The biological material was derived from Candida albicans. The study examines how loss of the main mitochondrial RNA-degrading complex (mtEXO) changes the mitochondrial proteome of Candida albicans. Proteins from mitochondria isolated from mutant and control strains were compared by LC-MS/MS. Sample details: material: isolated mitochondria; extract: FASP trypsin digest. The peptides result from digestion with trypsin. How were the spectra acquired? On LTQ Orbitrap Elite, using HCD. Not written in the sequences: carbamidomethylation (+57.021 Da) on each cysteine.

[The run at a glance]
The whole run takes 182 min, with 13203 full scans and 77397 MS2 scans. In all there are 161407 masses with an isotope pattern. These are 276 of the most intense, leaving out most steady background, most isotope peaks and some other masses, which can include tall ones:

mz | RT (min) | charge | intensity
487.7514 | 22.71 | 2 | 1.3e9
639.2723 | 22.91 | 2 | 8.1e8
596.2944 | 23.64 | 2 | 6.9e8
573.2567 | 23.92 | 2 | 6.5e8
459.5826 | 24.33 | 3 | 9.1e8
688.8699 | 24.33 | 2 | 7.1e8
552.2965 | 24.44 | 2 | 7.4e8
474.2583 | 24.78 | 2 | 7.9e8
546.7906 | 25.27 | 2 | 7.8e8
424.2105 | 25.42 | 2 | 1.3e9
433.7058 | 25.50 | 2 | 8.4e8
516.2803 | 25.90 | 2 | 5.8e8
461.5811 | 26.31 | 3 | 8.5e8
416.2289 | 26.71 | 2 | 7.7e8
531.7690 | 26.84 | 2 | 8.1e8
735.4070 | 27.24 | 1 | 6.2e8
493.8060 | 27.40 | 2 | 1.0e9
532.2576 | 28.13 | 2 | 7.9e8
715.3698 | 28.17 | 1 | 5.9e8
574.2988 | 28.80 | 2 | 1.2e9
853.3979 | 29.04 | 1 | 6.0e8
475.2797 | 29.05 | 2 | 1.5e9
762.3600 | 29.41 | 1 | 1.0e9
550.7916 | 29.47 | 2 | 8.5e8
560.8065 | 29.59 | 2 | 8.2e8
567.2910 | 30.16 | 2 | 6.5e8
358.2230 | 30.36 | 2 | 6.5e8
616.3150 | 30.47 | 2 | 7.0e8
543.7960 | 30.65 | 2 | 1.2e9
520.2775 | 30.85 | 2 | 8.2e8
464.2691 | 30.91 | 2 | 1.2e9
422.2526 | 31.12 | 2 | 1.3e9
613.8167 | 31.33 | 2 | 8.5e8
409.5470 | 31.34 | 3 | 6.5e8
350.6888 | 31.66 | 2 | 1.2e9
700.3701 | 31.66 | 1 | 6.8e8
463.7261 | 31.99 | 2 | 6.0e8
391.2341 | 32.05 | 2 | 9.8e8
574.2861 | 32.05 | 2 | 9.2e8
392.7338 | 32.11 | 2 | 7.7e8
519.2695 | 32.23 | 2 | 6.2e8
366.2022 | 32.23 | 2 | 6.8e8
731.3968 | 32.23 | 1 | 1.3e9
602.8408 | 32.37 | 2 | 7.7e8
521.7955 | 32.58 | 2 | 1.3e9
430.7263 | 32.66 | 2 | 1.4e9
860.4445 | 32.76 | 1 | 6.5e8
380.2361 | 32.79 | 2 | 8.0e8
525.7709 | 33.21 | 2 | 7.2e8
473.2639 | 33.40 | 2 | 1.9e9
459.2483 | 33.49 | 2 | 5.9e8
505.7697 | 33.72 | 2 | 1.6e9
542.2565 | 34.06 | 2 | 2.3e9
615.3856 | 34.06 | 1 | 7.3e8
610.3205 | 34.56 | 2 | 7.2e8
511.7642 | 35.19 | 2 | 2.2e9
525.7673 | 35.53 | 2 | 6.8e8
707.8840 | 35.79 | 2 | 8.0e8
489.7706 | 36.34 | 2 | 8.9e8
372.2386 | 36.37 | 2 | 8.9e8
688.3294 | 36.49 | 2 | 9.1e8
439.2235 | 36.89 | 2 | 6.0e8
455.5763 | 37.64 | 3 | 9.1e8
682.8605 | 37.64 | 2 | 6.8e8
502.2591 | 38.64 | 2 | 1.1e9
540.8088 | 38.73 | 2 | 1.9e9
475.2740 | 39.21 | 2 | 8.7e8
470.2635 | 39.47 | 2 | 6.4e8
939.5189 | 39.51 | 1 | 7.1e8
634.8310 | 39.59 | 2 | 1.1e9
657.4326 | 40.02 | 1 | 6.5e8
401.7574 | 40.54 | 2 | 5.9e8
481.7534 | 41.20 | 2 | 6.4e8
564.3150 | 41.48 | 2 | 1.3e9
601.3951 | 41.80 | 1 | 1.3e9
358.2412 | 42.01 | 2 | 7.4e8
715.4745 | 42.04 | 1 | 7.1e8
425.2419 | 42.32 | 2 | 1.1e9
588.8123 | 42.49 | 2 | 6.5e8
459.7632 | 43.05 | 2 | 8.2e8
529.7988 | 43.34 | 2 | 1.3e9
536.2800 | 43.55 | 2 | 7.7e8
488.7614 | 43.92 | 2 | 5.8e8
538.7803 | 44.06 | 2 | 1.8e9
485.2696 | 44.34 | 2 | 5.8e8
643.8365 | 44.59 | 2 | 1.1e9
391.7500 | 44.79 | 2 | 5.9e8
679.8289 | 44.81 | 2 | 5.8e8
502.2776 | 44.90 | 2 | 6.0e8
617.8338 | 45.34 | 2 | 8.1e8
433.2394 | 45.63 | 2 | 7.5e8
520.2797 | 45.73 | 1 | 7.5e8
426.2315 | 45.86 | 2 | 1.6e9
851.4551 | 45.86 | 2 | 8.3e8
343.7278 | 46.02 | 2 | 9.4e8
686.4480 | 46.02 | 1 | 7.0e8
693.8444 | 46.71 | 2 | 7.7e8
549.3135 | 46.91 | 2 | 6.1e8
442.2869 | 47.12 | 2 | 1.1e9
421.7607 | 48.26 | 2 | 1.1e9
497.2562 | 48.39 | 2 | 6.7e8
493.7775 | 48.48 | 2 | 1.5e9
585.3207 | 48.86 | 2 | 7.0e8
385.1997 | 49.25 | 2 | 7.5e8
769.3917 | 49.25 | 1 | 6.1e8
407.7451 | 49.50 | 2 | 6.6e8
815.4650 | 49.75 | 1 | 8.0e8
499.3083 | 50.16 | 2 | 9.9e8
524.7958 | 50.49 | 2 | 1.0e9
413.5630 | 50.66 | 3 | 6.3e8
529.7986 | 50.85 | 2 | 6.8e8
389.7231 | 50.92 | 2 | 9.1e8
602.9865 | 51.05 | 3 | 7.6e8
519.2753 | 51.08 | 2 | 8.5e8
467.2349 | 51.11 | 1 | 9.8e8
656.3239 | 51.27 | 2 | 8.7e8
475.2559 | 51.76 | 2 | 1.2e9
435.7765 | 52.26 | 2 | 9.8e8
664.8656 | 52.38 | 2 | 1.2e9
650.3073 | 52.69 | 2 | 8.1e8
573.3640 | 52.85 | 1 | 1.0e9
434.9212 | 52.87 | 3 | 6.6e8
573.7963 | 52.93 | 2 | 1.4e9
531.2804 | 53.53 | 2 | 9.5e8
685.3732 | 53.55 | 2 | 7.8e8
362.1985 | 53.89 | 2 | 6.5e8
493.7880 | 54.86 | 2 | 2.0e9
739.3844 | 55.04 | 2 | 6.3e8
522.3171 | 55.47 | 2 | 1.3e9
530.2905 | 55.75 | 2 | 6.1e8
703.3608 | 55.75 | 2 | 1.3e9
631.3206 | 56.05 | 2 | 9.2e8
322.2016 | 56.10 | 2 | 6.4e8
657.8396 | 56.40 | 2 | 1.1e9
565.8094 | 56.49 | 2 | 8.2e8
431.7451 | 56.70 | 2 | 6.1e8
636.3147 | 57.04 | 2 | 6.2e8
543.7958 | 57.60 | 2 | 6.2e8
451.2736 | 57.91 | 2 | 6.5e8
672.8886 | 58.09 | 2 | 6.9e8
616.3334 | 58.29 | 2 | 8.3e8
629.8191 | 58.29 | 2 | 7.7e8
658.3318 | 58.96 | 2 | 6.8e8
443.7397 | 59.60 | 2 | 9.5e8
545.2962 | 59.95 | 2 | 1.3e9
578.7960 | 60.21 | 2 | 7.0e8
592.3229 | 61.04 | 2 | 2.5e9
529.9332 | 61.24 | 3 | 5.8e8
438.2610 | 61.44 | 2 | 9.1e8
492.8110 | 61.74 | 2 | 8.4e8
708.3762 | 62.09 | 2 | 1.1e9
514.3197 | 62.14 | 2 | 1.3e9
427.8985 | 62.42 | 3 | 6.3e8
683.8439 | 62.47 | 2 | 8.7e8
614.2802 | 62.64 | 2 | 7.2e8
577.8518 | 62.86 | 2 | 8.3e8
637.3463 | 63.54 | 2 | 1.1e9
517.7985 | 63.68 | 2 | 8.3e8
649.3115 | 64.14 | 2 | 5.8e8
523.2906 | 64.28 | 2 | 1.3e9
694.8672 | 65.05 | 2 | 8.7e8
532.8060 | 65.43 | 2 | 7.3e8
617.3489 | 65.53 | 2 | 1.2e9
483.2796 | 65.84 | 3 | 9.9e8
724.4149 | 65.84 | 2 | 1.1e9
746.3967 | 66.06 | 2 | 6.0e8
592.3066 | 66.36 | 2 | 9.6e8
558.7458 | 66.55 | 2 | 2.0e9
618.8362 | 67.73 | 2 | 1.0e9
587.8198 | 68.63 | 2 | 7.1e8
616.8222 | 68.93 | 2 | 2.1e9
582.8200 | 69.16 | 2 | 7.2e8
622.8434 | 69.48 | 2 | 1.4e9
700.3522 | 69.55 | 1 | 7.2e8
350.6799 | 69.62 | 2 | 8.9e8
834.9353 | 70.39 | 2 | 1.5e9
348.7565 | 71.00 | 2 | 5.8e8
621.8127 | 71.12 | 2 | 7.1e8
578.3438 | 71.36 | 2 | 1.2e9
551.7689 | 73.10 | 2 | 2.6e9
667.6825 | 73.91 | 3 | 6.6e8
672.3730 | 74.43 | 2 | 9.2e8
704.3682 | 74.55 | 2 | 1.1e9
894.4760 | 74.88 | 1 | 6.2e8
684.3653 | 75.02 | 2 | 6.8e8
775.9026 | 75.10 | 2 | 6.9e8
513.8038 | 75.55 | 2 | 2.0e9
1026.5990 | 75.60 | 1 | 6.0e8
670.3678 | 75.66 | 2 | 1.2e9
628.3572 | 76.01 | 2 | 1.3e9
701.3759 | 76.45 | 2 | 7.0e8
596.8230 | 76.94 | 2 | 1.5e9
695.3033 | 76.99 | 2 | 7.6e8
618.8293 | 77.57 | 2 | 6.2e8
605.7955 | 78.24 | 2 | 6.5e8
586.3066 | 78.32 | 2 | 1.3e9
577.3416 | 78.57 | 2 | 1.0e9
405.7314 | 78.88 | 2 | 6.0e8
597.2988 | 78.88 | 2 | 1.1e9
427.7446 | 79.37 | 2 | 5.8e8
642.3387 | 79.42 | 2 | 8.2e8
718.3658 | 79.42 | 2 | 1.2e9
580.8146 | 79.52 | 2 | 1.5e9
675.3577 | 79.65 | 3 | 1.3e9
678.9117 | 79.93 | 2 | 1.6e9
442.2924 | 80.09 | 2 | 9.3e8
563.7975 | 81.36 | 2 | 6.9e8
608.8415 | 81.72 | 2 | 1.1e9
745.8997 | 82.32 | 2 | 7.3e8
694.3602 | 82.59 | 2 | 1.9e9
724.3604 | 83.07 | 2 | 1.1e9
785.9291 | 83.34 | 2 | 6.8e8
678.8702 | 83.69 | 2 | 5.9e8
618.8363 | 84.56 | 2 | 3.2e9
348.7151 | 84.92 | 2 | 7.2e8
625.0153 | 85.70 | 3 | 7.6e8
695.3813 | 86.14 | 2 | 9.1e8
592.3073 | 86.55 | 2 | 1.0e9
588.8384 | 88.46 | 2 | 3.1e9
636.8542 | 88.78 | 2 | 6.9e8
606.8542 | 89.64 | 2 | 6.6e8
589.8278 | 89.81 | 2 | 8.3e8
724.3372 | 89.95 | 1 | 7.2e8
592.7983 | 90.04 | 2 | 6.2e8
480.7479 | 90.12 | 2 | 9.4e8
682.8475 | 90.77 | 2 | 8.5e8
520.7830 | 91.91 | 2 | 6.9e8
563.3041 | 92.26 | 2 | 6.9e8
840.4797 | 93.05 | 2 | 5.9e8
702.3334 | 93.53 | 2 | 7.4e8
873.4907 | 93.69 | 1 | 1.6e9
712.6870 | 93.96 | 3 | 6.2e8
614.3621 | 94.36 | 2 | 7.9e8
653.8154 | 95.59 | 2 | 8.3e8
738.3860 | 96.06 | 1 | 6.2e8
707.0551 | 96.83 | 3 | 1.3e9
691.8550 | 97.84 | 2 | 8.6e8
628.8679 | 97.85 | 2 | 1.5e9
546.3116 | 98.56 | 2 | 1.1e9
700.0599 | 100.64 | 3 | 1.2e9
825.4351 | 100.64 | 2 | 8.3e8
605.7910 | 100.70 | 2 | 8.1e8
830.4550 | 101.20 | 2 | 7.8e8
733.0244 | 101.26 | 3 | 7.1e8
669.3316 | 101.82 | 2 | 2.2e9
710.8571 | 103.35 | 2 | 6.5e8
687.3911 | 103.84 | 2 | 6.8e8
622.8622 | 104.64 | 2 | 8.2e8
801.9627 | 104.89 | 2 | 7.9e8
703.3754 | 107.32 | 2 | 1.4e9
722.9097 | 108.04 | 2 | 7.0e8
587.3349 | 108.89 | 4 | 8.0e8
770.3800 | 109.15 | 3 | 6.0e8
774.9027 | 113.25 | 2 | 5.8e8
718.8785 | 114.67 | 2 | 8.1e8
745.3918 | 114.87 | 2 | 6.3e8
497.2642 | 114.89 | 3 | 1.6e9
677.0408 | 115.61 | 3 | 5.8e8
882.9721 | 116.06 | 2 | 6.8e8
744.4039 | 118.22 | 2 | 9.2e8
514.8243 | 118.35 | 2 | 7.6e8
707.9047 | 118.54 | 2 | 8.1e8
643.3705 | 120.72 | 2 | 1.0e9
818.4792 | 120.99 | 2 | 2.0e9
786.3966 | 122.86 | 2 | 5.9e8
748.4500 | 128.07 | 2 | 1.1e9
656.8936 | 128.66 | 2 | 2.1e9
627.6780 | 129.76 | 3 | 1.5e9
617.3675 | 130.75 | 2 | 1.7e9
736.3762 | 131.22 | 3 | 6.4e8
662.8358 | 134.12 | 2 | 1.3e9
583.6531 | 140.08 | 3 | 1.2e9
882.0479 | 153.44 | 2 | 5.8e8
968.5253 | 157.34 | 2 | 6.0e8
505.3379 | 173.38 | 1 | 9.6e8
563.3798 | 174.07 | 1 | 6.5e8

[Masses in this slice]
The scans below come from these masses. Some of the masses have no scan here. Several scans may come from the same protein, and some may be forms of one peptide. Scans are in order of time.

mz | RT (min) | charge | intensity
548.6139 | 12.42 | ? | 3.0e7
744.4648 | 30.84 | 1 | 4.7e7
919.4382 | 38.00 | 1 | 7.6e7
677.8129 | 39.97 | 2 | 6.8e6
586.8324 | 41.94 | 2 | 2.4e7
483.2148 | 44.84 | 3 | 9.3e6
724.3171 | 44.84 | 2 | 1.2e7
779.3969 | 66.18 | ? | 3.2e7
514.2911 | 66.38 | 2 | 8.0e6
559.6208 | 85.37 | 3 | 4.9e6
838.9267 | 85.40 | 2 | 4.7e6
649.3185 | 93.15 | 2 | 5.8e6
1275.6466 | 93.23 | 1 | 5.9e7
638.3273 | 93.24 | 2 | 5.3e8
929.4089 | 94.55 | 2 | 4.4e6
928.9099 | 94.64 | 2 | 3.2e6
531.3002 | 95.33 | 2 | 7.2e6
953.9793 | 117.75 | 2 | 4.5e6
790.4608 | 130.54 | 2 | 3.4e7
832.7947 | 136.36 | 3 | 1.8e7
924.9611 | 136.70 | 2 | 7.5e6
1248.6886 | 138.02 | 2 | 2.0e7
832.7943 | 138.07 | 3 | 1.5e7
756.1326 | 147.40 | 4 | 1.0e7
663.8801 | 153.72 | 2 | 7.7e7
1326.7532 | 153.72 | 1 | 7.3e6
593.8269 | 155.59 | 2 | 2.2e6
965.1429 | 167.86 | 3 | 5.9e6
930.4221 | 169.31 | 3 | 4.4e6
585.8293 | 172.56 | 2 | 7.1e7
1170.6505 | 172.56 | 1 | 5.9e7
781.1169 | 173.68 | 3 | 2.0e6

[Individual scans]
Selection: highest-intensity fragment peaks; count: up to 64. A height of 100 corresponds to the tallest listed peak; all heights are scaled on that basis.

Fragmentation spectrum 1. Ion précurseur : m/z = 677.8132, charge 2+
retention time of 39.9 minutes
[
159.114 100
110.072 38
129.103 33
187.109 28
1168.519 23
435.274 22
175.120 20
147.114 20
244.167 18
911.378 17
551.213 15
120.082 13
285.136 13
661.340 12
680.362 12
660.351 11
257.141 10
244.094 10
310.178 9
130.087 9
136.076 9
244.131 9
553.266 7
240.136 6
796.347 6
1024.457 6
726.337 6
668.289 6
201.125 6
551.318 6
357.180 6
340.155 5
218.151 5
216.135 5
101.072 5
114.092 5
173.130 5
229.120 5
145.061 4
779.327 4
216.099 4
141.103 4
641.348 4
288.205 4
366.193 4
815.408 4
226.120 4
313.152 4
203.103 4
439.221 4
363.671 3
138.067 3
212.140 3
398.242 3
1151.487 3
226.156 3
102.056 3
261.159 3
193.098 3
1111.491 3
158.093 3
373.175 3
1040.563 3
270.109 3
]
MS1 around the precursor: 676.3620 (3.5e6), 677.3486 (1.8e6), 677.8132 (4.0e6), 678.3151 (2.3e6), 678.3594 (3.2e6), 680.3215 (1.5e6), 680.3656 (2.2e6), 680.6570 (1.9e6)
Rank 1: SVGSLDQDNEYK
How sure: 0.99
Ion assignments:
| m/z | ion |
|---|---|
| 101.072 | immonium Q |
| 102.056 | immonium E |
| 129.103 | y1-H2O |
| 130.087 | y1-NH3 |
| 136.076 | immonium Y |
| 145.061 | internal GS |
| 147.114 | y1 |
| 159.114 | a2 |
| 173.130 | internal SL-CO |
| 187.109 | b2 |
| 201.125 | internal SL |
| 216.099 | internal DQ-CO |
| 216.135 | a3 |
| 226.120 | b3-H2O |
| 229.120 | internal LD |
| 244.094 | internal DQ |
| 244.131 | b3 |
| 310.178 | y2 |
| 313.152 | b4-H2O |
| 357.180 | internal LDQ |
| 373.175 | internal GSLD |
| 439.221 | y3 |
| 553.266 | y4 |
| 668.289 | y5 |
| 779.327 | y6-NH3 |
| 796.347 | y6 |
| 911.378 | y7 |
| 1024.457 | y8 |
| 1111.491 | y9 |
| 1151.487 | y10-NH3 |
| 1168.519 | y10 |

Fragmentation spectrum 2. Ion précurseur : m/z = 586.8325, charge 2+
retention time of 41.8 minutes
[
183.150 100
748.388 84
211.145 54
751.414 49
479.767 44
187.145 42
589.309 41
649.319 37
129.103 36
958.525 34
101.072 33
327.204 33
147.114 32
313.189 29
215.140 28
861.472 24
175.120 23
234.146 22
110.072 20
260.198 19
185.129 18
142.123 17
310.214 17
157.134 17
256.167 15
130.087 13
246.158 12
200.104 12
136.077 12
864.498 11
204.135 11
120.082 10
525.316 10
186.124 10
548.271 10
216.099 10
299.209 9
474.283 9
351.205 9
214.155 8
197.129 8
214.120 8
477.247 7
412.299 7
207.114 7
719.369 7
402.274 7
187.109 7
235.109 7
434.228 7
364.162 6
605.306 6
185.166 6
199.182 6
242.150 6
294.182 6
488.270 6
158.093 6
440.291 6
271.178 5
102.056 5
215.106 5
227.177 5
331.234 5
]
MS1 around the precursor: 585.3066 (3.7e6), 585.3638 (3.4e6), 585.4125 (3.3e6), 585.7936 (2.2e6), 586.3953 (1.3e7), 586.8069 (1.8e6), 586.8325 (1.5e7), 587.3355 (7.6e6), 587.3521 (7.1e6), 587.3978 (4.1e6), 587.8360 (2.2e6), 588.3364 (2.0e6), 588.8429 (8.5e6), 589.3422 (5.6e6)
Rank 1: ITPIVTNAESK
How sure: 0.99
Ion assignments:
| m/z | ion |
|---|---|
| 102.056 | immonium E |
| 129.103 | y1-H2O |
| 130.087 | y1-NH3 |
| 147.114 | y1 |
| 187.145 | a2 |
| 197.129 | b2-H2O |
| 215.140 | b2 |
| 234.146 | y2 |
| 294.182 | b3-H2O |
| 310.214 | internal PIV |
| 434.228 | y4 |
| 479.767 | y9++ |
| 548.271 | y5 |
| 649.319 | y6 |
| 748.388 | y7 |
| 861.472 | y8 |
| 958.525 | y9 |

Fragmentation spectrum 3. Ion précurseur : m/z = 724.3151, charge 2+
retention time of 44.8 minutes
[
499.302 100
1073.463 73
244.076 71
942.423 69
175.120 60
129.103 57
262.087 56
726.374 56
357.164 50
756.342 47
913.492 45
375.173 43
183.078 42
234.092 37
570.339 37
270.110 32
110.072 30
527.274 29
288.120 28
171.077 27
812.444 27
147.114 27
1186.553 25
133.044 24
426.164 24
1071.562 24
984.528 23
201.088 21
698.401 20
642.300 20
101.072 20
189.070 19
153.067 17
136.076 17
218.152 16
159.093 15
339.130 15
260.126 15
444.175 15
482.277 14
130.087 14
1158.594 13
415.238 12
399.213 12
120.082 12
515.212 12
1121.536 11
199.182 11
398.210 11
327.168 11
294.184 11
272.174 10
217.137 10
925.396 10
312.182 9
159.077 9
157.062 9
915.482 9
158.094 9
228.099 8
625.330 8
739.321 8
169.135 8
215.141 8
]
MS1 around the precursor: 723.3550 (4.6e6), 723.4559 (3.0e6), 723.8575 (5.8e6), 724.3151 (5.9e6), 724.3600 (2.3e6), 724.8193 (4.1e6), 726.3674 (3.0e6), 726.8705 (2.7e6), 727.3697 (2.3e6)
Rank 1: CTIMWNDQSHR
How sure: 0.99
Ion assignments:
| m/z | ion |
|---|---|
| 101.072 | immonium Q |
| 110.072 | immonium H |
| 133.044 | a1 |
| 158.094 | y1-NH3 |
| 159.093 | immonium W |
| 175.120 | y1 |
| 215.141 | internal TI |
| 234.092 | a2 |
| 244.076 | b2-H2O |
| 262.087 | b2 |
| 312.182 | y2 |
| 357.164 | b3-H2O |
| 375.173 | b3 |
| 399.213 | y3 |
| 527.274 | y4 |
| 642.300 | y5 |
| 739.321 | y6-NH3 |
| 756.342 | y6 |
| 925.396 | y7-NH3 |
| 942.423 | y7 |
| 1073.463 | y8 |
| 1186.553 | y9 |

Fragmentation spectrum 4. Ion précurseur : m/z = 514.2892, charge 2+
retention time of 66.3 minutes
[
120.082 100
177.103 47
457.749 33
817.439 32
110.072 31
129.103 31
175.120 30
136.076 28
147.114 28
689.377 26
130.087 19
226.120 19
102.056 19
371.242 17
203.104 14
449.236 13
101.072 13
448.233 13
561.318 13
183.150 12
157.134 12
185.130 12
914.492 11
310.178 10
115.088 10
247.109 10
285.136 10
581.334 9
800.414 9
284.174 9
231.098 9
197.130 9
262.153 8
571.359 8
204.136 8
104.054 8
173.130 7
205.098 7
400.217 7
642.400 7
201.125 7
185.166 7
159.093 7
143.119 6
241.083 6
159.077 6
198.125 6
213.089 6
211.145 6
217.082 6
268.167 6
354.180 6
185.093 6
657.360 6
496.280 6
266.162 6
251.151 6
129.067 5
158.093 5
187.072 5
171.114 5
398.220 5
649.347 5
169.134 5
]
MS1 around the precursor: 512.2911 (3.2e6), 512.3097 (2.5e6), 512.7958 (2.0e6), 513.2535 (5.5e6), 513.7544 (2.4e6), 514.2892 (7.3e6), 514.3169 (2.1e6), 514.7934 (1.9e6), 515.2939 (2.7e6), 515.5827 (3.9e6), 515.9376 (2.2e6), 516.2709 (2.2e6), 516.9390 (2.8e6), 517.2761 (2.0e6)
Rank 1: LPQQLWSR
How sure: 0.99
Ion assignments:
| m/z | ion |
|---|---|
| 101.072 | immonium Q |
| 158.093 | y1-NH3 |
| 159.093 | immonium W |
| 175.120 | y1 |
| 183.150 | a2 |
| 211.145 | b2 |
| 262.153 | y2 |
| 354.180 | internal PQQ |
| 400.217 | y6-H2O++ |
| 448.233 | y3 |
| 449.236 | y7-NH3++ |
| 457.749 | y7++ |
| 561.318 | y4 |
| 689.377 | y5 |
| 800.414 | y6-NH3 |
| 817.439 | y6 |
| 914.492 | y7 |
Likely co-fragmented peptide: FHLSQTGEASIPVR, charge 3, m/z 514.61; its peaks: b2 285.136, y3 371.242, b3 398.220, y5 571.359, y6 642.400

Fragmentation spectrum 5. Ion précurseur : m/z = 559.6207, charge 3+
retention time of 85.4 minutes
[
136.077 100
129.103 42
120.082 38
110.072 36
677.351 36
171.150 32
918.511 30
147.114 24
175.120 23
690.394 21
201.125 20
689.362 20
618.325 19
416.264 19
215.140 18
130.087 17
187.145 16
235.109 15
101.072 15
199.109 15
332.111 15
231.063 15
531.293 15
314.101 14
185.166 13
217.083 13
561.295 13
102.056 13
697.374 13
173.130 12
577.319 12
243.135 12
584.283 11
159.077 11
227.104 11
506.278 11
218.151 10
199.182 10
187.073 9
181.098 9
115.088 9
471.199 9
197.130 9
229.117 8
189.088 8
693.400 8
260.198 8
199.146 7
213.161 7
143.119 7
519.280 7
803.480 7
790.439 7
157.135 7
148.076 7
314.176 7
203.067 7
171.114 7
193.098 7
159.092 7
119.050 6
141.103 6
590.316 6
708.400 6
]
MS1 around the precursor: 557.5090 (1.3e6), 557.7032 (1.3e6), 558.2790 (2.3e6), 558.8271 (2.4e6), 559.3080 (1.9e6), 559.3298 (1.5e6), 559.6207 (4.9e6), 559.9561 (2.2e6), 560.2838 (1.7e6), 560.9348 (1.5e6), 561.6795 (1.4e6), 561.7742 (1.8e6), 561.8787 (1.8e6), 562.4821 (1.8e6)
Rank 1: GFHELLYQASN(deam)GLAR
How sure: 0.99
Ion assignments:
| m/z | ion |
|---|---|
| 101.072 | immonium Q |
| 102.056 | immonium E |
| 110.072 | immonium H |
| 120.082 | immonium F |
| 136.077 | immonium Y |
| 175.120 | y1 |
| 416.264 | y4 |
| 471.199 | b4 |
| 531.293 | y5 |
| 584.283 | b5 |
| 618.325 | y6 |
| 689.362 | y7 |
| 697.374 | b6 |

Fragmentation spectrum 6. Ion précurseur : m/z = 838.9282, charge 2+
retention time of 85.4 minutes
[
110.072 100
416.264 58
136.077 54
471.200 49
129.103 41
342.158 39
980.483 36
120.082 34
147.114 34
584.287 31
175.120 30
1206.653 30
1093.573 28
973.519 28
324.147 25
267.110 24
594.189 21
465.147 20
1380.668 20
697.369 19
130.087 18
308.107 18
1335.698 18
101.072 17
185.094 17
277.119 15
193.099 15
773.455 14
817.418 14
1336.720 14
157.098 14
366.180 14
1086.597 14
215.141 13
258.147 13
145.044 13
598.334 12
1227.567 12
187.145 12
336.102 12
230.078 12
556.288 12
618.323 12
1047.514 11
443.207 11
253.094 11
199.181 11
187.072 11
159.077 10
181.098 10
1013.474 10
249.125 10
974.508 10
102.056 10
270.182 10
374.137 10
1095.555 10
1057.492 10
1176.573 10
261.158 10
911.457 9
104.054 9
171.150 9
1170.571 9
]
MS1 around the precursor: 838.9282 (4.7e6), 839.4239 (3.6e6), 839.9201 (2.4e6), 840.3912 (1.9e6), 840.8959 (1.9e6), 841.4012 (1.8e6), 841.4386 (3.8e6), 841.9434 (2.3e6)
The same neutral mass as scan 5, in a different charge state and at about the same time. The peaks in common include scan 5's b4, b5, b6, y1, y4 and y6.
Rank 1: GFHELLYQASN(deam)GLAR
How sure: 0.98
Ion assignments:
| m/z | ion |
|---|---|
| 101.072 | immonium Q |
| 102.056 | immonium E |
| 110.072 | immonium H |
| 120.082 | immonium F |
| 136.077 | immonium Y |
| 159.077 | internal AS |
| 175.120 | y1 |
| 267.110 | internal HE |
| 324.147 | b3-H2O |
| 342.158 | b3 |
| 416.264 | y4 |
| 443.207 | a4 |
| 471.200 | b4 |
| 556.288 | a5 |
| 584.287 | b5 |
| 618.323 | y6 |
| 697.369 | b6 |
| 817.418 | y8 |
| 980.483 | y9 |
| 1093.573 | y10 |
| 1206.653 | y11 |
| 1335.698 | y12 |

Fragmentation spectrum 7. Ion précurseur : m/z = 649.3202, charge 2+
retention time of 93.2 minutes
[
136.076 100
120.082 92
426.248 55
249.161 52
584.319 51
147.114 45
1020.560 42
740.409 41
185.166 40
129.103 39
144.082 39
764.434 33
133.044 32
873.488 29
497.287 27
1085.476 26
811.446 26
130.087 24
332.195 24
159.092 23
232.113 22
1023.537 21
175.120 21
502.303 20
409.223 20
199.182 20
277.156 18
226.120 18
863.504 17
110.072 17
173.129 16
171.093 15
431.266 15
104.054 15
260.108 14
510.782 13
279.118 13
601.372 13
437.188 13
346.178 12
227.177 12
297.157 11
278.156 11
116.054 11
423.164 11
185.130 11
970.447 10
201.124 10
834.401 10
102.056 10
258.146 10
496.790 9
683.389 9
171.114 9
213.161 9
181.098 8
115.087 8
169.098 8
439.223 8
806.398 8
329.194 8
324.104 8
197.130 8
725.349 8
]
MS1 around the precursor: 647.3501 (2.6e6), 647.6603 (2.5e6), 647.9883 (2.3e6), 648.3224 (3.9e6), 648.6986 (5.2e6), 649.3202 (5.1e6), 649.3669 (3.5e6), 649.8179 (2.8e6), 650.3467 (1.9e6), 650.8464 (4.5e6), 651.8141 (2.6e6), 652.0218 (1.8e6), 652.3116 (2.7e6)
Rank 1: VIDGALGGEWMK plus a sodium ion in place of a proton (+21.982 Da), site not determined
How sure: 0.40
Ion assignments:
| m/z | ion |
|---|---|
| 104.054 | immonium M |
| 129.103 | y1-H2O |
| 130.087 | y1-NH3 |
| 147.114 | y1 |
| 159.092 | immonium W |
| 185.166 | a2 |
| 213.161 | b2 |
| 278.156 | y2 |
| 834.401 | b9 |
| 970.447 | y9 |
| 1085.476 | y10 |

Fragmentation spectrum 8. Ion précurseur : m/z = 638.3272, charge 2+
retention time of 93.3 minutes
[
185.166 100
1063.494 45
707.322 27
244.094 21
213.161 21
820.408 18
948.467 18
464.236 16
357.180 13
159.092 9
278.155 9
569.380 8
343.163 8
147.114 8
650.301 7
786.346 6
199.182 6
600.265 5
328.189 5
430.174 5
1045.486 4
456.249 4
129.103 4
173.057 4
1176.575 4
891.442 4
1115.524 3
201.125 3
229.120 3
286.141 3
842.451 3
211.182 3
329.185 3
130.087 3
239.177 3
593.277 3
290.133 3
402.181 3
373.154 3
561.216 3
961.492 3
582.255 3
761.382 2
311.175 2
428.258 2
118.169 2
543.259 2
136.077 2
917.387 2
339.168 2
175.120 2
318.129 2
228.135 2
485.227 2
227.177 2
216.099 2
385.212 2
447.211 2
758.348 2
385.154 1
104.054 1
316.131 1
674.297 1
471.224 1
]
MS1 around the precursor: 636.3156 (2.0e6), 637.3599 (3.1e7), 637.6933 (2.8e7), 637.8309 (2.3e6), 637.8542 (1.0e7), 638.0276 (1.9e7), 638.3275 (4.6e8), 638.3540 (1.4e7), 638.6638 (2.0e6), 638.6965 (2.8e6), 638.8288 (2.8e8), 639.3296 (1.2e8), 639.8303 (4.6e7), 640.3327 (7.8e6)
Rank 1: VIDGALGGEWMK
How sure: 0.99
Ion assignments:
| m/z | ion |
|---|---|
| 104.054 | immonium M |
| 129.103 | y1-H2O |
| 130.087 | y1-NH3 |
| 147.114 | y1 |
| 159.092 | immonium W |
| 173.057 | internal DG |
| 185.166 | a2 |
| 201.125 | internal ID-CO |
| 213.161 | b2 |
| 228.135 | internal LGG |
| 229.120 | internal ID |
| 244.094 | internal DGA |
| 278.155 | y2 |
| 286.141 | internal IDG |
| 290.133 | internal WM-CO |
| 316.131 | internal EW |
| 318.129 | internal WM |
| 328.189 | b3 |
| 357.180 | internal IDGA |
| 373.154 | internal GEW |
| 385.212 | b4 |
| 430.174 | internal GGEW |
| 447.211 | y3-NH3 |
| 456.249 | b5 |
| 464.236 | y3 |
| 593.277 | y4 |
| 650.301 | y5 |
| 707.322 | y6 |
| 820.408 | y7 |
| 891.442 | y8 |
| 948.467 | y9 |
| 1045.486 | y10-H2O |
| 1063.494 | y10 |
| 1176.575 | y11 |

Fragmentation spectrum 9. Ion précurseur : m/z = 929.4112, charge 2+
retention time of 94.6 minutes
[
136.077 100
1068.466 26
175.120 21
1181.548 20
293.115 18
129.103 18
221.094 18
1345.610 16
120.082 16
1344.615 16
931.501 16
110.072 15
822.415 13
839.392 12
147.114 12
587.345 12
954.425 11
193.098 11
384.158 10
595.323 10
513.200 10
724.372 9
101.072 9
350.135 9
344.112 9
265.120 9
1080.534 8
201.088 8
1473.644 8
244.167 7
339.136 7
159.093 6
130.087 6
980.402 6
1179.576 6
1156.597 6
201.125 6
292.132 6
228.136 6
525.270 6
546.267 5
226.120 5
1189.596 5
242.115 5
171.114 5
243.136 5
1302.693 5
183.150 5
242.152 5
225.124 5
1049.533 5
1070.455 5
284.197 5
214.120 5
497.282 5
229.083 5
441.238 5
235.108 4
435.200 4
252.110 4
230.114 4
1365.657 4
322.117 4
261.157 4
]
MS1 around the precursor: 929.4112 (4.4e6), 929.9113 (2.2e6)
Rank 1: YGYEYLNDDESGYLR picked at isotope +1
How sure: 0.99
Ion assignments:
| m/z | ion |
|---|---|
| 136.077 | immonium Y |
| 175.120 | y1 |
| 193.098 | a2 |
| 221.094 | b2 |
| 228.136 | internal LN |
| 265.120 | internal YE-CO |
| 293.115 | internal YE |
| 350.135 | internal GYE |
| 384.158 | b3 |
| 513.200 | b4 |
| 595.323 | y5 |
| 724.372 | y6 |
| 839.392 | y7 |
| 954.425 | y8 |
| 1068.466 | y9 |
| 1181.548 | y10 |
| 1344.615 | y11 |
| 1345.610 | y11 iso1 |
| 1473.644 | y12 |

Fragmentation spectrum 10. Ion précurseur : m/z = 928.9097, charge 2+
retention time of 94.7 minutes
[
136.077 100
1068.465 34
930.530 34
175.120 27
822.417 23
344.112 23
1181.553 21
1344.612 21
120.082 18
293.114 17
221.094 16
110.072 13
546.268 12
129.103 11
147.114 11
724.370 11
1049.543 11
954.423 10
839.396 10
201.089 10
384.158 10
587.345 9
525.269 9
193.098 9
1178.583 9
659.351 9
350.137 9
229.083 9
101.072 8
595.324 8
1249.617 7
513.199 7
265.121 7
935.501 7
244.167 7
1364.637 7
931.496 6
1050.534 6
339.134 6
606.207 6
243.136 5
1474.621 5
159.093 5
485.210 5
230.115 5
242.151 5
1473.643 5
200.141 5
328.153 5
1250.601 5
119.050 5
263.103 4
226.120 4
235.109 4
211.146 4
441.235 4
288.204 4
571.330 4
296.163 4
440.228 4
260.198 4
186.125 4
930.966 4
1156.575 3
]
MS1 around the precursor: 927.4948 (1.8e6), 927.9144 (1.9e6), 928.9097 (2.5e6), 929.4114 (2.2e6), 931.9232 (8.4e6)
Rank 1: YGYEYLNDDESGYLR
How sure: 0.99
Ion assignments:
| m/z | ion |
|---|---|
| 136.077 | immonium Y |
| 175.120 | y1 |
| 193.098 | a2 |
| 221.094 | b2 |
| 265.121 | internal YE-CO |
| 288.204 | y2 |
| 293.114 | internal YE |
| 350.137 | internal GYE |
| 384.158 | b3 |
| 485.210 | a4 |
| 513.199 | b4 |
| 595.324 | y5 |
| 724.370 | y6 |
| 839.396 | y7 |
| 954.423 | y8 |
| 1068.465 | y9 |
| 1181.553 | y10 |
| 1344.612 | y11 |

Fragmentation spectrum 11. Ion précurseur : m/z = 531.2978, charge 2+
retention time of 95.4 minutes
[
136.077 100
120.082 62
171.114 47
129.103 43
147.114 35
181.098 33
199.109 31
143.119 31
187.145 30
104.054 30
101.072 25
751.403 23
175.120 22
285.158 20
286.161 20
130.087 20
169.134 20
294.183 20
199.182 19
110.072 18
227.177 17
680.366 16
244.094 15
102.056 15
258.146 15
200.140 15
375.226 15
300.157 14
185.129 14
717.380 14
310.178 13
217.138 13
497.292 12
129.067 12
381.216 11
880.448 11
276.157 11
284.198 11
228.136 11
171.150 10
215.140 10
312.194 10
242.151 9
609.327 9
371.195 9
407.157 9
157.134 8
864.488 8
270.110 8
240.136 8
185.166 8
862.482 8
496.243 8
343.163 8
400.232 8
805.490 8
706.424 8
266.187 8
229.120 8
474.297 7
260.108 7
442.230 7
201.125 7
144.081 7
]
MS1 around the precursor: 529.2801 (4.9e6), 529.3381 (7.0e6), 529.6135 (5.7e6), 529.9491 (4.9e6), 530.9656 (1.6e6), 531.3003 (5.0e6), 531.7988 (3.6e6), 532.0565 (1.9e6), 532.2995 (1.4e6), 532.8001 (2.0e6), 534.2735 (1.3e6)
Rank 1: no confident match

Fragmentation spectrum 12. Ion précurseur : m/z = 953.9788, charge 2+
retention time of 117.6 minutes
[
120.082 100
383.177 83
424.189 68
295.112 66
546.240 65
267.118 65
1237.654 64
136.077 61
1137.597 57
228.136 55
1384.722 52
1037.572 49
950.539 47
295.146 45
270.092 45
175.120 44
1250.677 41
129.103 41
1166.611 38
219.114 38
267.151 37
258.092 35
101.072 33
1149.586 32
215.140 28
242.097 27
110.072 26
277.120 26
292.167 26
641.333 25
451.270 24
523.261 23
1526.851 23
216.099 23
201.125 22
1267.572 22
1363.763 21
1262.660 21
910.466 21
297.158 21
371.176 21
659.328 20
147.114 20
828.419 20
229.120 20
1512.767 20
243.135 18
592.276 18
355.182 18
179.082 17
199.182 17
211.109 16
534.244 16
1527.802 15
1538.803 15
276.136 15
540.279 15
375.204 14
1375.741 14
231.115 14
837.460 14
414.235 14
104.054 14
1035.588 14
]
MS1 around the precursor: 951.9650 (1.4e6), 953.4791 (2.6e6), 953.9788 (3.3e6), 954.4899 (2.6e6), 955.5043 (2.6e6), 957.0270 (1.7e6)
Rank 1: YMVQFAESPLVTTYTR picked at isotope +1
How sure: 0.99
Ion assignments:
| m/z | ion |
|---|---|
| 101.072 | immonium Q |
| 104.054 | immonium M |
| 120.082 | immonium F |
| 136.077 | immonium Y |
| 175.120 | y1 |
| 267.118 | a2 |
| 295.112 | b2 |
| 375.204 | internal VQF |
| 523.261 | y4-NH3 |
| 540.279 | y4 |
| 641.333 | y5 |
| 950.539 | y8 |
| 1037.572 | y9 |
| 1149.586 | y10-NH3 |
| 1166.611 | y10 |
| 1237.654 | y11 |
| 1384.722 | y12 |
| 1512.767 | y13 |

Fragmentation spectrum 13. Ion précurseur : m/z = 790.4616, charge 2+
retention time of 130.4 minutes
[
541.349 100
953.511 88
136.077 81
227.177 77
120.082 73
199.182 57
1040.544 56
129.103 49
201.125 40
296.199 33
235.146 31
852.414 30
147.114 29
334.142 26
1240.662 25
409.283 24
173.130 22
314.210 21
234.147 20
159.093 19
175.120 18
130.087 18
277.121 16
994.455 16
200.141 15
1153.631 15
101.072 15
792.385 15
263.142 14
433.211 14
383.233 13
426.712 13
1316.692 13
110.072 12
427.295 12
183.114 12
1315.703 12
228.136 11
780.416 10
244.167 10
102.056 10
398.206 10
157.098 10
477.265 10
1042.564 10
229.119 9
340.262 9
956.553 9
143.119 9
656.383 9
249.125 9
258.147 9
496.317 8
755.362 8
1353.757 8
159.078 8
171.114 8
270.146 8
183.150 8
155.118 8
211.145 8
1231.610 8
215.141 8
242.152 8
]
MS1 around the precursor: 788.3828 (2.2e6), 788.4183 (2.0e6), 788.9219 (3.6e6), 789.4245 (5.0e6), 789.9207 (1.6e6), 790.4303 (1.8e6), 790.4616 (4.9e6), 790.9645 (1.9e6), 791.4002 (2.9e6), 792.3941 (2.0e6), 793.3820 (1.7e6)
Rank 1: LLLSLSPAEDPLGVR
How sure: 0.99
Ion assignments:
| m/z | ion |
|---|---|
| 102.056 | immonium E |
| 175.120 | y1 |
| 199.182 | a2 |
| 227.177 | b2 |
| 296.199 | internal LLS-H2O |
| 314.210 | internal LLS |
| 340.262 | b3 |
| 409.283 | b4-H2O |
| 427.295 | b4 |
| 541.349 | y5 |
| 656.383 | y6 |
| 953.511 | y9 |
| 1040.544 | y10 |
| 1153.631 | y11 |
| 1240.662 | y12 |
| 1353.757 | y13 |

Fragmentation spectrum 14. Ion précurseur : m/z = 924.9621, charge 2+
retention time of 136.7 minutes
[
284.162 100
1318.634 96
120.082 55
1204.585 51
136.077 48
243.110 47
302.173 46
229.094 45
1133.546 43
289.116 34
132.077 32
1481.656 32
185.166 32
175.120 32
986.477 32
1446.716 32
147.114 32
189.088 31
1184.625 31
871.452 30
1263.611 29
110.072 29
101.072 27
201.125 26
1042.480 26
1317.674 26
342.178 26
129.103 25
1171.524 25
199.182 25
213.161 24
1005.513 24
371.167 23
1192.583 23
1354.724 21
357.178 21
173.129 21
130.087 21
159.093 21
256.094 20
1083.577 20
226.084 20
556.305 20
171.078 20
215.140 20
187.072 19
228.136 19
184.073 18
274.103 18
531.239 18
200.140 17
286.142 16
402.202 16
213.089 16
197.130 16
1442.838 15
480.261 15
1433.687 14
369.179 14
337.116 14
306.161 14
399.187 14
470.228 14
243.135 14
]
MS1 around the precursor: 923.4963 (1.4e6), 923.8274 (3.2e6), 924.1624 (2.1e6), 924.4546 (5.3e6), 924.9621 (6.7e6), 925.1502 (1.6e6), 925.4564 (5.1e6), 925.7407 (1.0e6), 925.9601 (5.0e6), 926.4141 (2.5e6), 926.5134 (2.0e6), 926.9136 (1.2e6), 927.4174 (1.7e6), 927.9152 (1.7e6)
Rank 1: TSLIDPDTPEDALFWK picked at isotope +1
How sure: 0.85
Ion assignments:
| m/z | ion |
|---|---|
| 120.082 | immonium F |
| 129.103 | y1-H2O |
| 130.087 | y1-NH3 |
| 147.114 | y1 |
| 159.093 | immonium W |
| 171.078 | b2-H2O |
| 189.088 | b2 |
| 284.162 | b3-H2O |
| 302.173 | b3 |
| 480.261 | y3 |
| 1005.513 | y8 |
| 1318.634 | y11 |

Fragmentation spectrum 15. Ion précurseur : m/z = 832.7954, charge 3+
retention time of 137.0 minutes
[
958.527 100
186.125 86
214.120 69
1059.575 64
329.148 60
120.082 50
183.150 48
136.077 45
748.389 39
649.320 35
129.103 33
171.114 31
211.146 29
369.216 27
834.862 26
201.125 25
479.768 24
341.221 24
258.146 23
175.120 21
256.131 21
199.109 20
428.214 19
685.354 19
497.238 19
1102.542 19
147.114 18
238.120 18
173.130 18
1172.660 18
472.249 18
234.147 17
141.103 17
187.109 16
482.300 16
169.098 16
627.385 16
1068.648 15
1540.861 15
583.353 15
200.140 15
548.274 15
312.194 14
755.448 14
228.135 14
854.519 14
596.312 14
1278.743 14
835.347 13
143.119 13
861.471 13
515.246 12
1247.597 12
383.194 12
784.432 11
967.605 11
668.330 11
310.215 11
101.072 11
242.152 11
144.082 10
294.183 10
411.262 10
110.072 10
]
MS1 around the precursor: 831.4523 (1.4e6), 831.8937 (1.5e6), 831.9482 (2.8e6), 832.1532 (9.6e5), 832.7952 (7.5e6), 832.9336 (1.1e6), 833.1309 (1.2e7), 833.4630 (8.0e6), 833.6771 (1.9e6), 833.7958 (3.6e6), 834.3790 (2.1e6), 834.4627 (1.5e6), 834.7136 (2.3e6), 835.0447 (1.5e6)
Compared with scan 2, this peptide measures about 1323.71 Da heavier. Recurring here: that scan's y1, y2, y5, y6, y7, y8, y9 and y9++.
Rank 1: NVDVSVAVATPTGLITPIVTNAESK
How sure: 0.99
Ion assignments:
| m/z | ion |
|---|---|
| 129.103 | y1-H2O |
| 143.119 | internal VA-CO |
| 147.114 | y1 |
| 169.098 | internal VS-H2O |
| 171.114 | internal VA |
| 173.130 | internal VT-CO |
| 183.150 | internal PI-CO |
| 186.125 | a2 |
| 187.109 | internal VS |
| 199.109 | internal TP |
| 201.125 | internal VT |
| 211.146 | internal PI |
| 214.120 | b2 |
| 234.147 | y2 |
| 238.120 | internal PTG-H2O |
| 242.152 | internal AVA |
| 256.131 | internal PTG |
| 258.146 | internal SVA |
| 294.183 | internal ITP-H2O |
| 310.215 | internal PIV |
| 312.194 | internal ITP |
| 329.148 | b3 |
| 341.221 | internal VAVA |
| 369.216 | internal VATP |
| 411.262 | internal TPIV |
| 428.214 | b4 |
| 479.768 | y9++ |
| 482.300 | internal PTGLI |
| 497.238 | b5-H2O |
| 515.246 | b5 |
| 548.274 | y5 |
| 583.353 | internal PTGLIT |
| 596.312 | b6-H2O |
| 649.320 | y6 |
| 668.330 | b7-NH3 |
| 685.354 | b7 |
| 748.389 | y7 |
| 784.432 | b8 |
| 861.471 | y8 |
| 958.527 | y9 |
| 1059.575 | y10 |
| 1172.660 | y11 |
| 1540.861 | y15 |

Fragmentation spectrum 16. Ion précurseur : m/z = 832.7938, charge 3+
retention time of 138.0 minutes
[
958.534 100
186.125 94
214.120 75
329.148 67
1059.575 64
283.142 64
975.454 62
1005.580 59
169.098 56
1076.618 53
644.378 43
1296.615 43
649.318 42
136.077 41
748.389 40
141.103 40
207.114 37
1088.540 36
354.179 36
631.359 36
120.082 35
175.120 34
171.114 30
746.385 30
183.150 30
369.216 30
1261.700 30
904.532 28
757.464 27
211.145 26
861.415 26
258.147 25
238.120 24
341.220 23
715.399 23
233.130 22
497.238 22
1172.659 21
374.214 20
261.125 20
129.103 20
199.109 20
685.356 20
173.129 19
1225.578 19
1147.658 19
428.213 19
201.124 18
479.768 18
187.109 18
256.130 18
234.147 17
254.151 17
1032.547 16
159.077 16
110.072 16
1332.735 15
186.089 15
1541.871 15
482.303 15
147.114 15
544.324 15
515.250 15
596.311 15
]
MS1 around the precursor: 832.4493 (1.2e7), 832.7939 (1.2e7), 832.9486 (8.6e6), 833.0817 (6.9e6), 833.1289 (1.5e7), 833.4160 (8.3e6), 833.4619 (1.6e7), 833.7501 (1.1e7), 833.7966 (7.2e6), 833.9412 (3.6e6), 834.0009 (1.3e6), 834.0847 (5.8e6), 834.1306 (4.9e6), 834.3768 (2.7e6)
Same precursor as scan 15. Shared peaks include scan 15's y1, y2, y6, y7, y9, y9++, y10 and y11.
Rank 1: NVDVSVAVATPTGLITPIVTNAESK
How sure: 0.99
Ion assignments:
| m/z | ion |
|---|---|
| 129.103 | y1-H2O |
| 147.114 | y1 |
| 186.125 | a2 |
| 214.120 | b2 |
| 234.147 | y2 |
| 238.120 | internal PTG-H2O |
| 256.130 | internal PTG |
| 258.147 | internal SVA |
| 329.148 | b3 |
| 341.220 | internal VAVA |
| 369.216 | internal VATP |
| 428.213 | b4 |
| 479.768 | y9++ |
| 482.303 | internal PTGLI |
| 497.238 | b5-H2O |
| 515.250 | b5 |
| 596.311 | b6-H2O |
| 649.318 | y6 |
| 685.356 | b7 |
| 748.389 | y7 |
| 958.534 | y9 |
| 1059.575 | y10 |
| 1172.659 | y11 |

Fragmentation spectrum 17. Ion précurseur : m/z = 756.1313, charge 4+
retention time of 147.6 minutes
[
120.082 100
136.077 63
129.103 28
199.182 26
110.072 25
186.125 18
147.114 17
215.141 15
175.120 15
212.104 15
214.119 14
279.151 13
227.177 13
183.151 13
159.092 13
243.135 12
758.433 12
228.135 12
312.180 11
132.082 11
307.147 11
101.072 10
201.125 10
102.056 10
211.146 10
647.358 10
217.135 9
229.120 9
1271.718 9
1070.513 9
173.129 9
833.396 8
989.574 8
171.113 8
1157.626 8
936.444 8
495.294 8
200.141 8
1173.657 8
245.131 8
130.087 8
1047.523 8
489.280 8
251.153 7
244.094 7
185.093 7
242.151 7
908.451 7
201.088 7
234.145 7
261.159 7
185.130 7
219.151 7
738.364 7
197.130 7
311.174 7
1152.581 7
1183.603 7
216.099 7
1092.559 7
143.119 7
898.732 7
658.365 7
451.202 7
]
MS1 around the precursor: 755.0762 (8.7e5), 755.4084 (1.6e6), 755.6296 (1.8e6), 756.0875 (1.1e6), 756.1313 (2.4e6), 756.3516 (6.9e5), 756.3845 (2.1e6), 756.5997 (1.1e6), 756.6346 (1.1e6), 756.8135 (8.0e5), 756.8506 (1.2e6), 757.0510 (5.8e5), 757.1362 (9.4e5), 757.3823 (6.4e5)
Rank 1: KAVPSEVNEQGFVFDDVITITGTFDHR
How sure: 0.90
Ion assignments:
| m/z | ion |
|---|---|
| 101.072 | immonium Q |
| 102.056 | immonium E |
| 110.072 | immonium H |
| 120.082 | immonium F |
| 175.120 | y1 |
| 200.141 | b2 |
| 242.151 | b5++ |
| 312.180 | y2 |
| 833.396 | y7 |
| 1047.523 | y9 |

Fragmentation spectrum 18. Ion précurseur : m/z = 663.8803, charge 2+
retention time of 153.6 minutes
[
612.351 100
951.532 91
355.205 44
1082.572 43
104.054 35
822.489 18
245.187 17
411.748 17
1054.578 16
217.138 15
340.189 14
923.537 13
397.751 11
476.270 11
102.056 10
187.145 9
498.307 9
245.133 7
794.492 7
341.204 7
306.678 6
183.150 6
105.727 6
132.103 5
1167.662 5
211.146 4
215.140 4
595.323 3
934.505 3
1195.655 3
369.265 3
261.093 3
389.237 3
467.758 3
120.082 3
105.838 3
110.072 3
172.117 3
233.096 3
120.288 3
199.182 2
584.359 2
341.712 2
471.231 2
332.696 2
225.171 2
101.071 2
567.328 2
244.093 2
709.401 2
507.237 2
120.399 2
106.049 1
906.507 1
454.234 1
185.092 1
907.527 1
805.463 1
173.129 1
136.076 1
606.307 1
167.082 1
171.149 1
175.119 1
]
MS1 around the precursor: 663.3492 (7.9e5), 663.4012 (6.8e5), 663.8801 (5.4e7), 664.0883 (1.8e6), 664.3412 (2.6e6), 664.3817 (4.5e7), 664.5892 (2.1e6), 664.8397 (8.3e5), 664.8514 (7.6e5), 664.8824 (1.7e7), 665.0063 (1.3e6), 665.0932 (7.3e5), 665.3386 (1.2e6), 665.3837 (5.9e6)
Rank 1: RIVENPLEMLI
How sure: 0.99
Ion assignments:
| m/z | ion |
|---|---|
| 102.056 | immonium E |
| 104.054 | immonium M |
| 132.103 | y1 |
| 183.150 | internal PL-CO |
| 211.146 | internal PL |
| 217.138 | internal ML-CO |
| 233.096 | internal EM-CO |
| 244.093 | internal EN |
| 245.133 | internal ML |
| 245.187 | y2 |
| 261.093 | internal EM |
| 306.678 | b5++ |
| 340.189 | internal PLE |
| 355.205 | b6++ |
| 369.265 | b3 |
| 411.748 | b7++ |
| 454.234 | internal ENPL |
| 467.758 | b8-NH3++ |
| 471.231 | internal PLEM |
| 476.270 | b8++ |
| 498.307 | b4 |
| 584.359 | a5 |
| 595.323 | b5-NH3 |
| 612.351 | b5 |
| 709.401 | b6 |
| 794.492 | a7 |
| 805.463 | b7-NH3 |
| 822.489 | b7 |
| 923.537 | a8 |
| 934.505 | b8-NH3 |
| 951.532 | b8 |
| 1054.578 | a9 |
| 1082.572 | b9 |
| 1167.662 | a10 |
| 1195.655 | b10 |

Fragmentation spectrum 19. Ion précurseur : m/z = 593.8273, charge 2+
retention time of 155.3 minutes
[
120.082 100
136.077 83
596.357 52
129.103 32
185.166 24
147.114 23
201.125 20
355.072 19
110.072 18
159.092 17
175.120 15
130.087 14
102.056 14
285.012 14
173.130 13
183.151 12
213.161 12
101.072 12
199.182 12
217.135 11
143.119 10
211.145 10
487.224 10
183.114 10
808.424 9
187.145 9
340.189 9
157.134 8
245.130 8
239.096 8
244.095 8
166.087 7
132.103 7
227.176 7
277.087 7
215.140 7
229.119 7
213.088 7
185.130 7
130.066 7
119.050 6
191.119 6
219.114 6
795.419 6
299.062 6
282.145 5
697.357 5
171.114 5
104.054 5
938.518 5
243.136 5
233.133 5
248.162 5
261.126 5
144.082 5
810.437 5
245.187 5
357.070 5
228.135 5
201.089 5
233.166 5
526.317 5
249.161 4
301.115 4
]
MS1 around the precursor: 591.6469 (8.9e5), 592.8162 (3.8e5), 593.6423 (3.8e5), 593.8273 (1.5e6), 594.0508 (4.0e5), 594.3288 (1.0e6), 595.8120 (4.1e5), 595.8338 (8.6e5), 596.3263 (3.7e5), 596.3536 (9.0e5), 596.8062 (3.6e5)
Rank 1: IVENPLEM(ox)LI
How sure: 0.90
Ion assignments:
| m/z | ion |
|---|---|
| 102.056 | immonium E |
| 104.054 | immonium M |
| 132.103 | y1 |
| 185.166 | a2 |
| 213.161 | b2 |
| 227.176 | y2-H2O |
| 245.187 | y2 |
| 795.419 | b7 |

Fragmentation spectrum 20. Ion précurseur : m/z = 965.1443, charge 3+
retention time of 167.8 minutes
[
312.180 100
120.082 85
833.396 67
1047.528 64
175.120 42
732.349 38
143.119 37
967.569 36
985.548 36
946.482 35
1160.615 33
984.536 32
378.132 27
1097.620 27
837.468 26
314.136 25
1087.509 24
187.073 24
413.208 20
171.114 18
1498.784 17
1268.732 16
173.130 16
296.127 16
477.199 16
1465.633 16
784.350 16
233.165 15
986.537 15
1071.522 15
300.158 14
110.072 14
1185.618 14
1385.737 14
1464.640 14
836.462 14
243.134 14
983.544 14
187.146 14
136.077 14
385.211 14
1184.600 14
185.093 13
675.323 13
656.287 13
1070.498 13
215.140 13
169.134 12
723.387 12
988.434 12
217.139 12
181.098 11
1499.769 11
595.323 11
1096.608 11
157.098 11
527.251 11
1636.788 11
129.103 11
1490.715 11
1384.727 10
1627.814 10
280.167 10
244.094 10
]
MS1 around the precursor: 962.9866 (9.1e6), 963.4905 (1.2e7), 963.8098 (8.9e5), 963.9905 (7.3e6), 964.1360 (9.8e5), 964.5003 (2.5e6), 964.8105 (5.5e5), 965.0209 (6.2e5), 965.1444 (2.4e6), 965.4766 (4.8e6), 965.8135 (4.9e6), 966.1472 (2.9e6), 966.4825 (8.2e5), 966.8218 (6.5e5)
Relative to scan 17, the neutral mass is about 128.09 Da lighter. Shared peaks include that scan's y1, y2, y7 and y9.
Rank 1: AVPSEVNEQGFVFDDVITITGTFDHR
How sure: 0.90
Ion assignments:
| m/z | ion |
|---|---|
| 110.072 | immonium H |
| 120.082 | immonium F |
| 143.119 | a2 |
| 157.098 | internal PS-CO |
| 171.114 | b2 |
| 175.120 | y1 |
| 185.093 | internal PS |
| 187.146 | internal IT-CO |
| 215.140 | internal IT |
| 244.094 | internal NE |
| 296.127 | internal PSE-H2O |
| 312.180 | y2 |
| 314.136 | internal PSE |
| 378.132 | internal FDD |
| 413.208 | internal VPSE |
| 477.199 | internal VFDD |
| 527.251 | internal PSEVN |
| 675.323 | y5 |
| 732.349 | y6 |
| 833.396 | y7 |
| 946.482 | y8 |
| 1047.528 | y9 |
| 1160.615 | y10 |
| 1636.788 | y14 |

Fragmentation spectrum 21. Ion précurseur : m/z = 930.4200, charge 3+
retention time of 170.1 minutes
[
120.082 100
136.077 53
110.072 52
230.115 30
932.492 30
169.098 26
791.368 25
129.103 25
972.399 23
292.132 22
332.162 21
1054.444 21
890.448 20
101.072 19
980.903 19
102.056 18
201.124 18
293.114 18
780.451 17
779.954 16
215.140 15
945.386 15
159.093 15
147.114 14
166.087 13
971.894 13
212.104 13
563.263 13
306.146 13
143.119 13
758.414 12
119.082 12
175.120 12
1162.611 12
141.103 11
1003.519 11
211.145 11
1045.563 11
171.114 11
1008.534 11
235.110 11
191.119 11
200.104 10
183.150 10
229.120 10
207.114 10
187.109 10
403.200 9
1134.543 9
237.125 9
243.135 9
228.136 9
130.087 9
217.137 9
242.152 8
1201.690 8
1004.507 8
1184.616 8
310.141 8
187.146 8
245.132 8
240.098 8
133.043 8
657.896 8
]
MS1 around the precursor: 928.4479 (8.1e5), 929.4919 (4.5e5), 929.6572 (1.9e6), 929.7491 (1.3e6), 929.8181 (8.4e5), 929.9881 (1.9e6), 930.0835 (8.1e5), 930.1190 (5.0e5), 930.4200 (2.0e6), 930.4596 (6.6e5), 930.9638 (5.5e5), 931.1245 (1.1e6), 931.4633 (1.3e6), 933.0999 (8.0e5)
Rank 1: none found

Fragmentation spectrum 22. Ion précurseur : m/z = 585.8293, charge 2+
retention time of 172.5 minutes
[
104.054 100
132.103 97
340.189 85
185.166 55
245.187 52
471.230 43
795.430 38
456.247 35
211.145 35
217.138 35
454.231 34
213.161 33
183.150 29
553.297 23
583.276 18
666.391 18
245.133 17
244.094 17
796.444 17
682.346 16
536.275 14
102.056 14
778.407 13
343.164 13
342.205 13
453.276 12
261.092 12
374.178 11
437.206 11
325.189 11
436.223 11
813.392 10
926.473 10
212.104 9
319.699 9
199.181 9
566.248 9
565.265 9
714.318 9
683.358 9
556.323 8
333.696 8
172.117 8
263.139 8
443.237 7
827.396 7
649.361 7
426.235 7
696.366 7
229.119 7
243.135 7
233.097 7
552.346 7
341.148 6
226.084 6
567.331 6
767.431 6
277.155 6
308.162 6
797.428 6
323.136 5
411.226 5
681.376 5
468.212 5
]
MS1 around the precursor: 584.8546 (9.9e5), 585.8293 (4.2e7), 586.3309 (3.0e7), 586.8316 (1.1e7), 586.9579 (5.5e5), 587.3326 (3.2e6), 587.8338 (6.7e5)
Compared with scan 19, this peptide measures about 16.00 Da lighter. The peaks in common include that scan's b2, b7, y1 and y2.
Rank 1: IVENPLEMLI
How sure: 0.99
Ion assignments:
| m/z | ion |
|---|---|
| 102.056 | immonium E |
| 104.054 | immonium M |
| 132.103 | y1 |
| 183.150 | internal PL-CO |
| 185.166 | a2 |
| 211.145 | internal PL |
| 212.104 | internal NP |
| 213.161 | b2 |
| 217.138 | internal ML-CO |
| 226.084 | internal EN-H2O |
| 229.119 | internal VE |
| 233.097 | internal EM-CO |
| 243.135 | internal LE |
| 244.094 | internal EN |
| 245.133 | internal ML |
| 245.187 | y2 |
| 261.092 | internal EM |
| 323.136 | internal ENP-H2O |
| 325.189 | internal NPL |
| 340.189 | internal PLE |
| 341.148 | internal ENP |
| 342.205 | b3 |
| 343.164 | internal VEN |
| 374.178 | internal LEM |
| 454.231 | internal ENPL |
| 456.247 | b4 |
| 471.230 | internal PLEM |
| 536.275 | b5-NH3 |
| 553.297 | b5 |
| 649.361 | b6-NH3 |
| 666.391 | b6 |
| 767.431 | a7 |
| 778.407 | b7-NH3 |
| 795.430 | b7 |
| 926.473 | b8 |

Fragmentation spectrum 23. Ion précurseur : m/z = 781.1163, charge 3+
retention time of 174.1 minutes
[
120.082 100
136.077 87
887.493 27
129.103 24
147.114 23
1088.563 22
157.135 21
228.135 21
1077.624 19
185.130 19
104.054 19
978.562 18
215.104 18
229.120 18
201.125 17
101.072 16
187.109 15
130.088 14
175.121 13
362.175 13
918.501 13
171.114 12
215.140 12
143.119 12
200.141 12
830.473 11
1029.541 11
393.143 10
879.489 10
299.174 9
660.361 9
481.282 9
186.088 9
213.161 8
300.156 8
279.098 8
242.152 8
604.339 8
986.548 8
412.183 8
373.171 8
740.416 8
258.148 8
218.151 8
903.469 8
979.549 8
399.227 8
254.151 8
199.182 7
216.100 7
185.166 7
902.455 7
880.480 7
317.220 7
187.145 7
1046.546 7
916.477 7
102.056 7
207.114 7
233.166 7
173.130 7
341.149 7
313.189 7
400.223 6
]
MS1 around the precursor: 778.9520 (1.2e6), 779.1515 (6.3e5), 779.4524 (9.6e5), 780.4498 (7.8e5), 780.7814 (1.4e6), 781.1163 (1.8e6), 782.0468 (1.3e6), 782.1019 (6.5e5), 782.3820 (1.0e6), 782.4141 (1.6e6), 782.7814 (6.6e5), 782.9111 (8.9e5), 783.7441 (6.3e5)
Rank 1: no confident match

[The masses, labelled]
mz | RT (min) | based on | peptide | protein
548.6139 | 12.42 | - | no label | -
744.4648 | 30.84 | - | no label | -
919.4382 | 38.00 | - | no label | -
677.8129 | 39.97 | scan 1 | SVGSLDQDNEYK | Ribosome quality control complex subunit 1 (A0A1D8PHX5)
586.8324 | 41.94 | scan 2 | ITPIVTNAESK | LAT1
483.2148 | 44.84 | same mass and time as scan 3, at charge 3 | CTIMWNDQSHR | Ribosome quality control complex subunit 1 (A0A1D8PHX5)
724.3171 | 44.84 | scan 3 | CTIMWNDQSHR | Ribosome quality control complex subunit 1 (A0A1D8PHX5)
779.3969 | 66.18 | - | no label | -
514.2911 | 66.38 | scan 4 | LPQQLWSR | Ribosome quality control complex subunit 1 (A0A1D8PHX5)
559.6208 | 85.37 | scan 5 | GFHELLYQASN(deam)GLAR | Ribosome quality control complex subunit 1 (A0A1D8PHX5)
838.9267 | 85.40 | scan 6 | GFHELLYQASN(deam)GLAR | Ribosome quality control complex subunit 1 (A0A1D8PHX5)
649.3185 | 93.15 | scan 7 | VIDGALGGEWMK with a sodium ion in place of a proton (+21.982 Da); the site is not settled (only a guess) | LAT1, if the peptide is right
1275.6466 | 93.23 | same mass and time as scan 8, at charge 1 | VIDGALGGEWMK | LAT1
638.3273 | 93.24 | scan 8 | VIDGALGGEWMK | LAT1
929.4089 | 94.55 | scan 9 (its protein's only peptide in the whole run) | YGYEYLNDDESGYLR picked at isotope +1 | SKN1 (rests on one peptide)
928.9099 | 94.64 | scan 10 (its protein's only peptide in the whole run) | YGYEYLNDDESGYLR | SKN1 (rests on one peptide)
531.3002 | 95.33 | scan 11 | no label | -
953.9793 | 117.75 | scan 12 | YMVQFAESPLVTTYTR picked at isotope +1 | Ribosome quality control complex subunit 1 (A0A1D8PHX5)
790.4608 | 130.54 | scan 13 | LLLSLSPAEDPLGVR | Ribosome quality control complex subunit 1 (A0A1D8PHX5)
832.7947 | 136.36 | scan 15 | NVDVSVAVATPTGLITPIVTNAESK | LAT1
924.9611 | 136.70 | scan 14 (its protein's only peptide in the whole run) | TSLIDPDTPEDALFWK picked at isotope +1 | SKN1 (rests on one peptide)
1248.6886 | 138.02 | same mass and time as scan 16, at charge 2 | NVDVSVAVATPTGLITPIVTNAESK | LAT1
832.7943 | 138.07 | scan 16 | NVDVSVAVATPTGLITPIVTNAESK | LAT1
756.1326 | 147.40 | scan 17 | KAVPSEVNEQGFVFDDVITITGTFDHR | LAT1
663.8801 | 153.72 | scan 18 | RIVENPLEMLI | LAT1
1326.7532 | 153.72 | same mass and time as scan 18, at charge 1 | RIVENPLEMLI | LAT1
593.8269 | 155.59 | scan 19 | IVENPLEM(ox)LI | LAT1
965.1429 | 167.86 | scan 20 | AVPSEVNEQGFVFDDVITITGTFDHR | LAT1
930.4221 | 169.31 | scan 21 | no label | -
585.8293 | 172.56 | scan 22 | IVENPLEMLI | LAT1
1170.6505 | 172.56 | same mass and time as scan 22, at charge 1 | IVENPLEMLI | LAT1
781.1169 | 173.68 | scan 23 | no label | -

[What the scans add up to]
- Scans 1, 3, 4, 5, 6, 12 and 13: 6 peptides of Ribosome quality control complex subunit 1 (CAALFM_C207610CA, A0A1D8PHX5). These scans cover residues 189-200, 392-406, 443-457, 472-487, 562-572 and 635-642 of its 719 residues.
- Scans 2, 8, 15, 16, 17, 18, 19, 20 and 22: 7 peptides of Acetyltransferase component of pyruvate dehydrogenase complex (LAT1, Q5AGX8). These scans cover residues 336-360, 425-463 and 467-477 of its 477 residues. Scan 7 may belong here too.
- Scans 9, 10 and 14: 2 peptides of Beta-glucan synthesis-associated protein SKN1 (SKN1, P87024). These scans cover residues 333-348 and 606-620 of its 737 residues.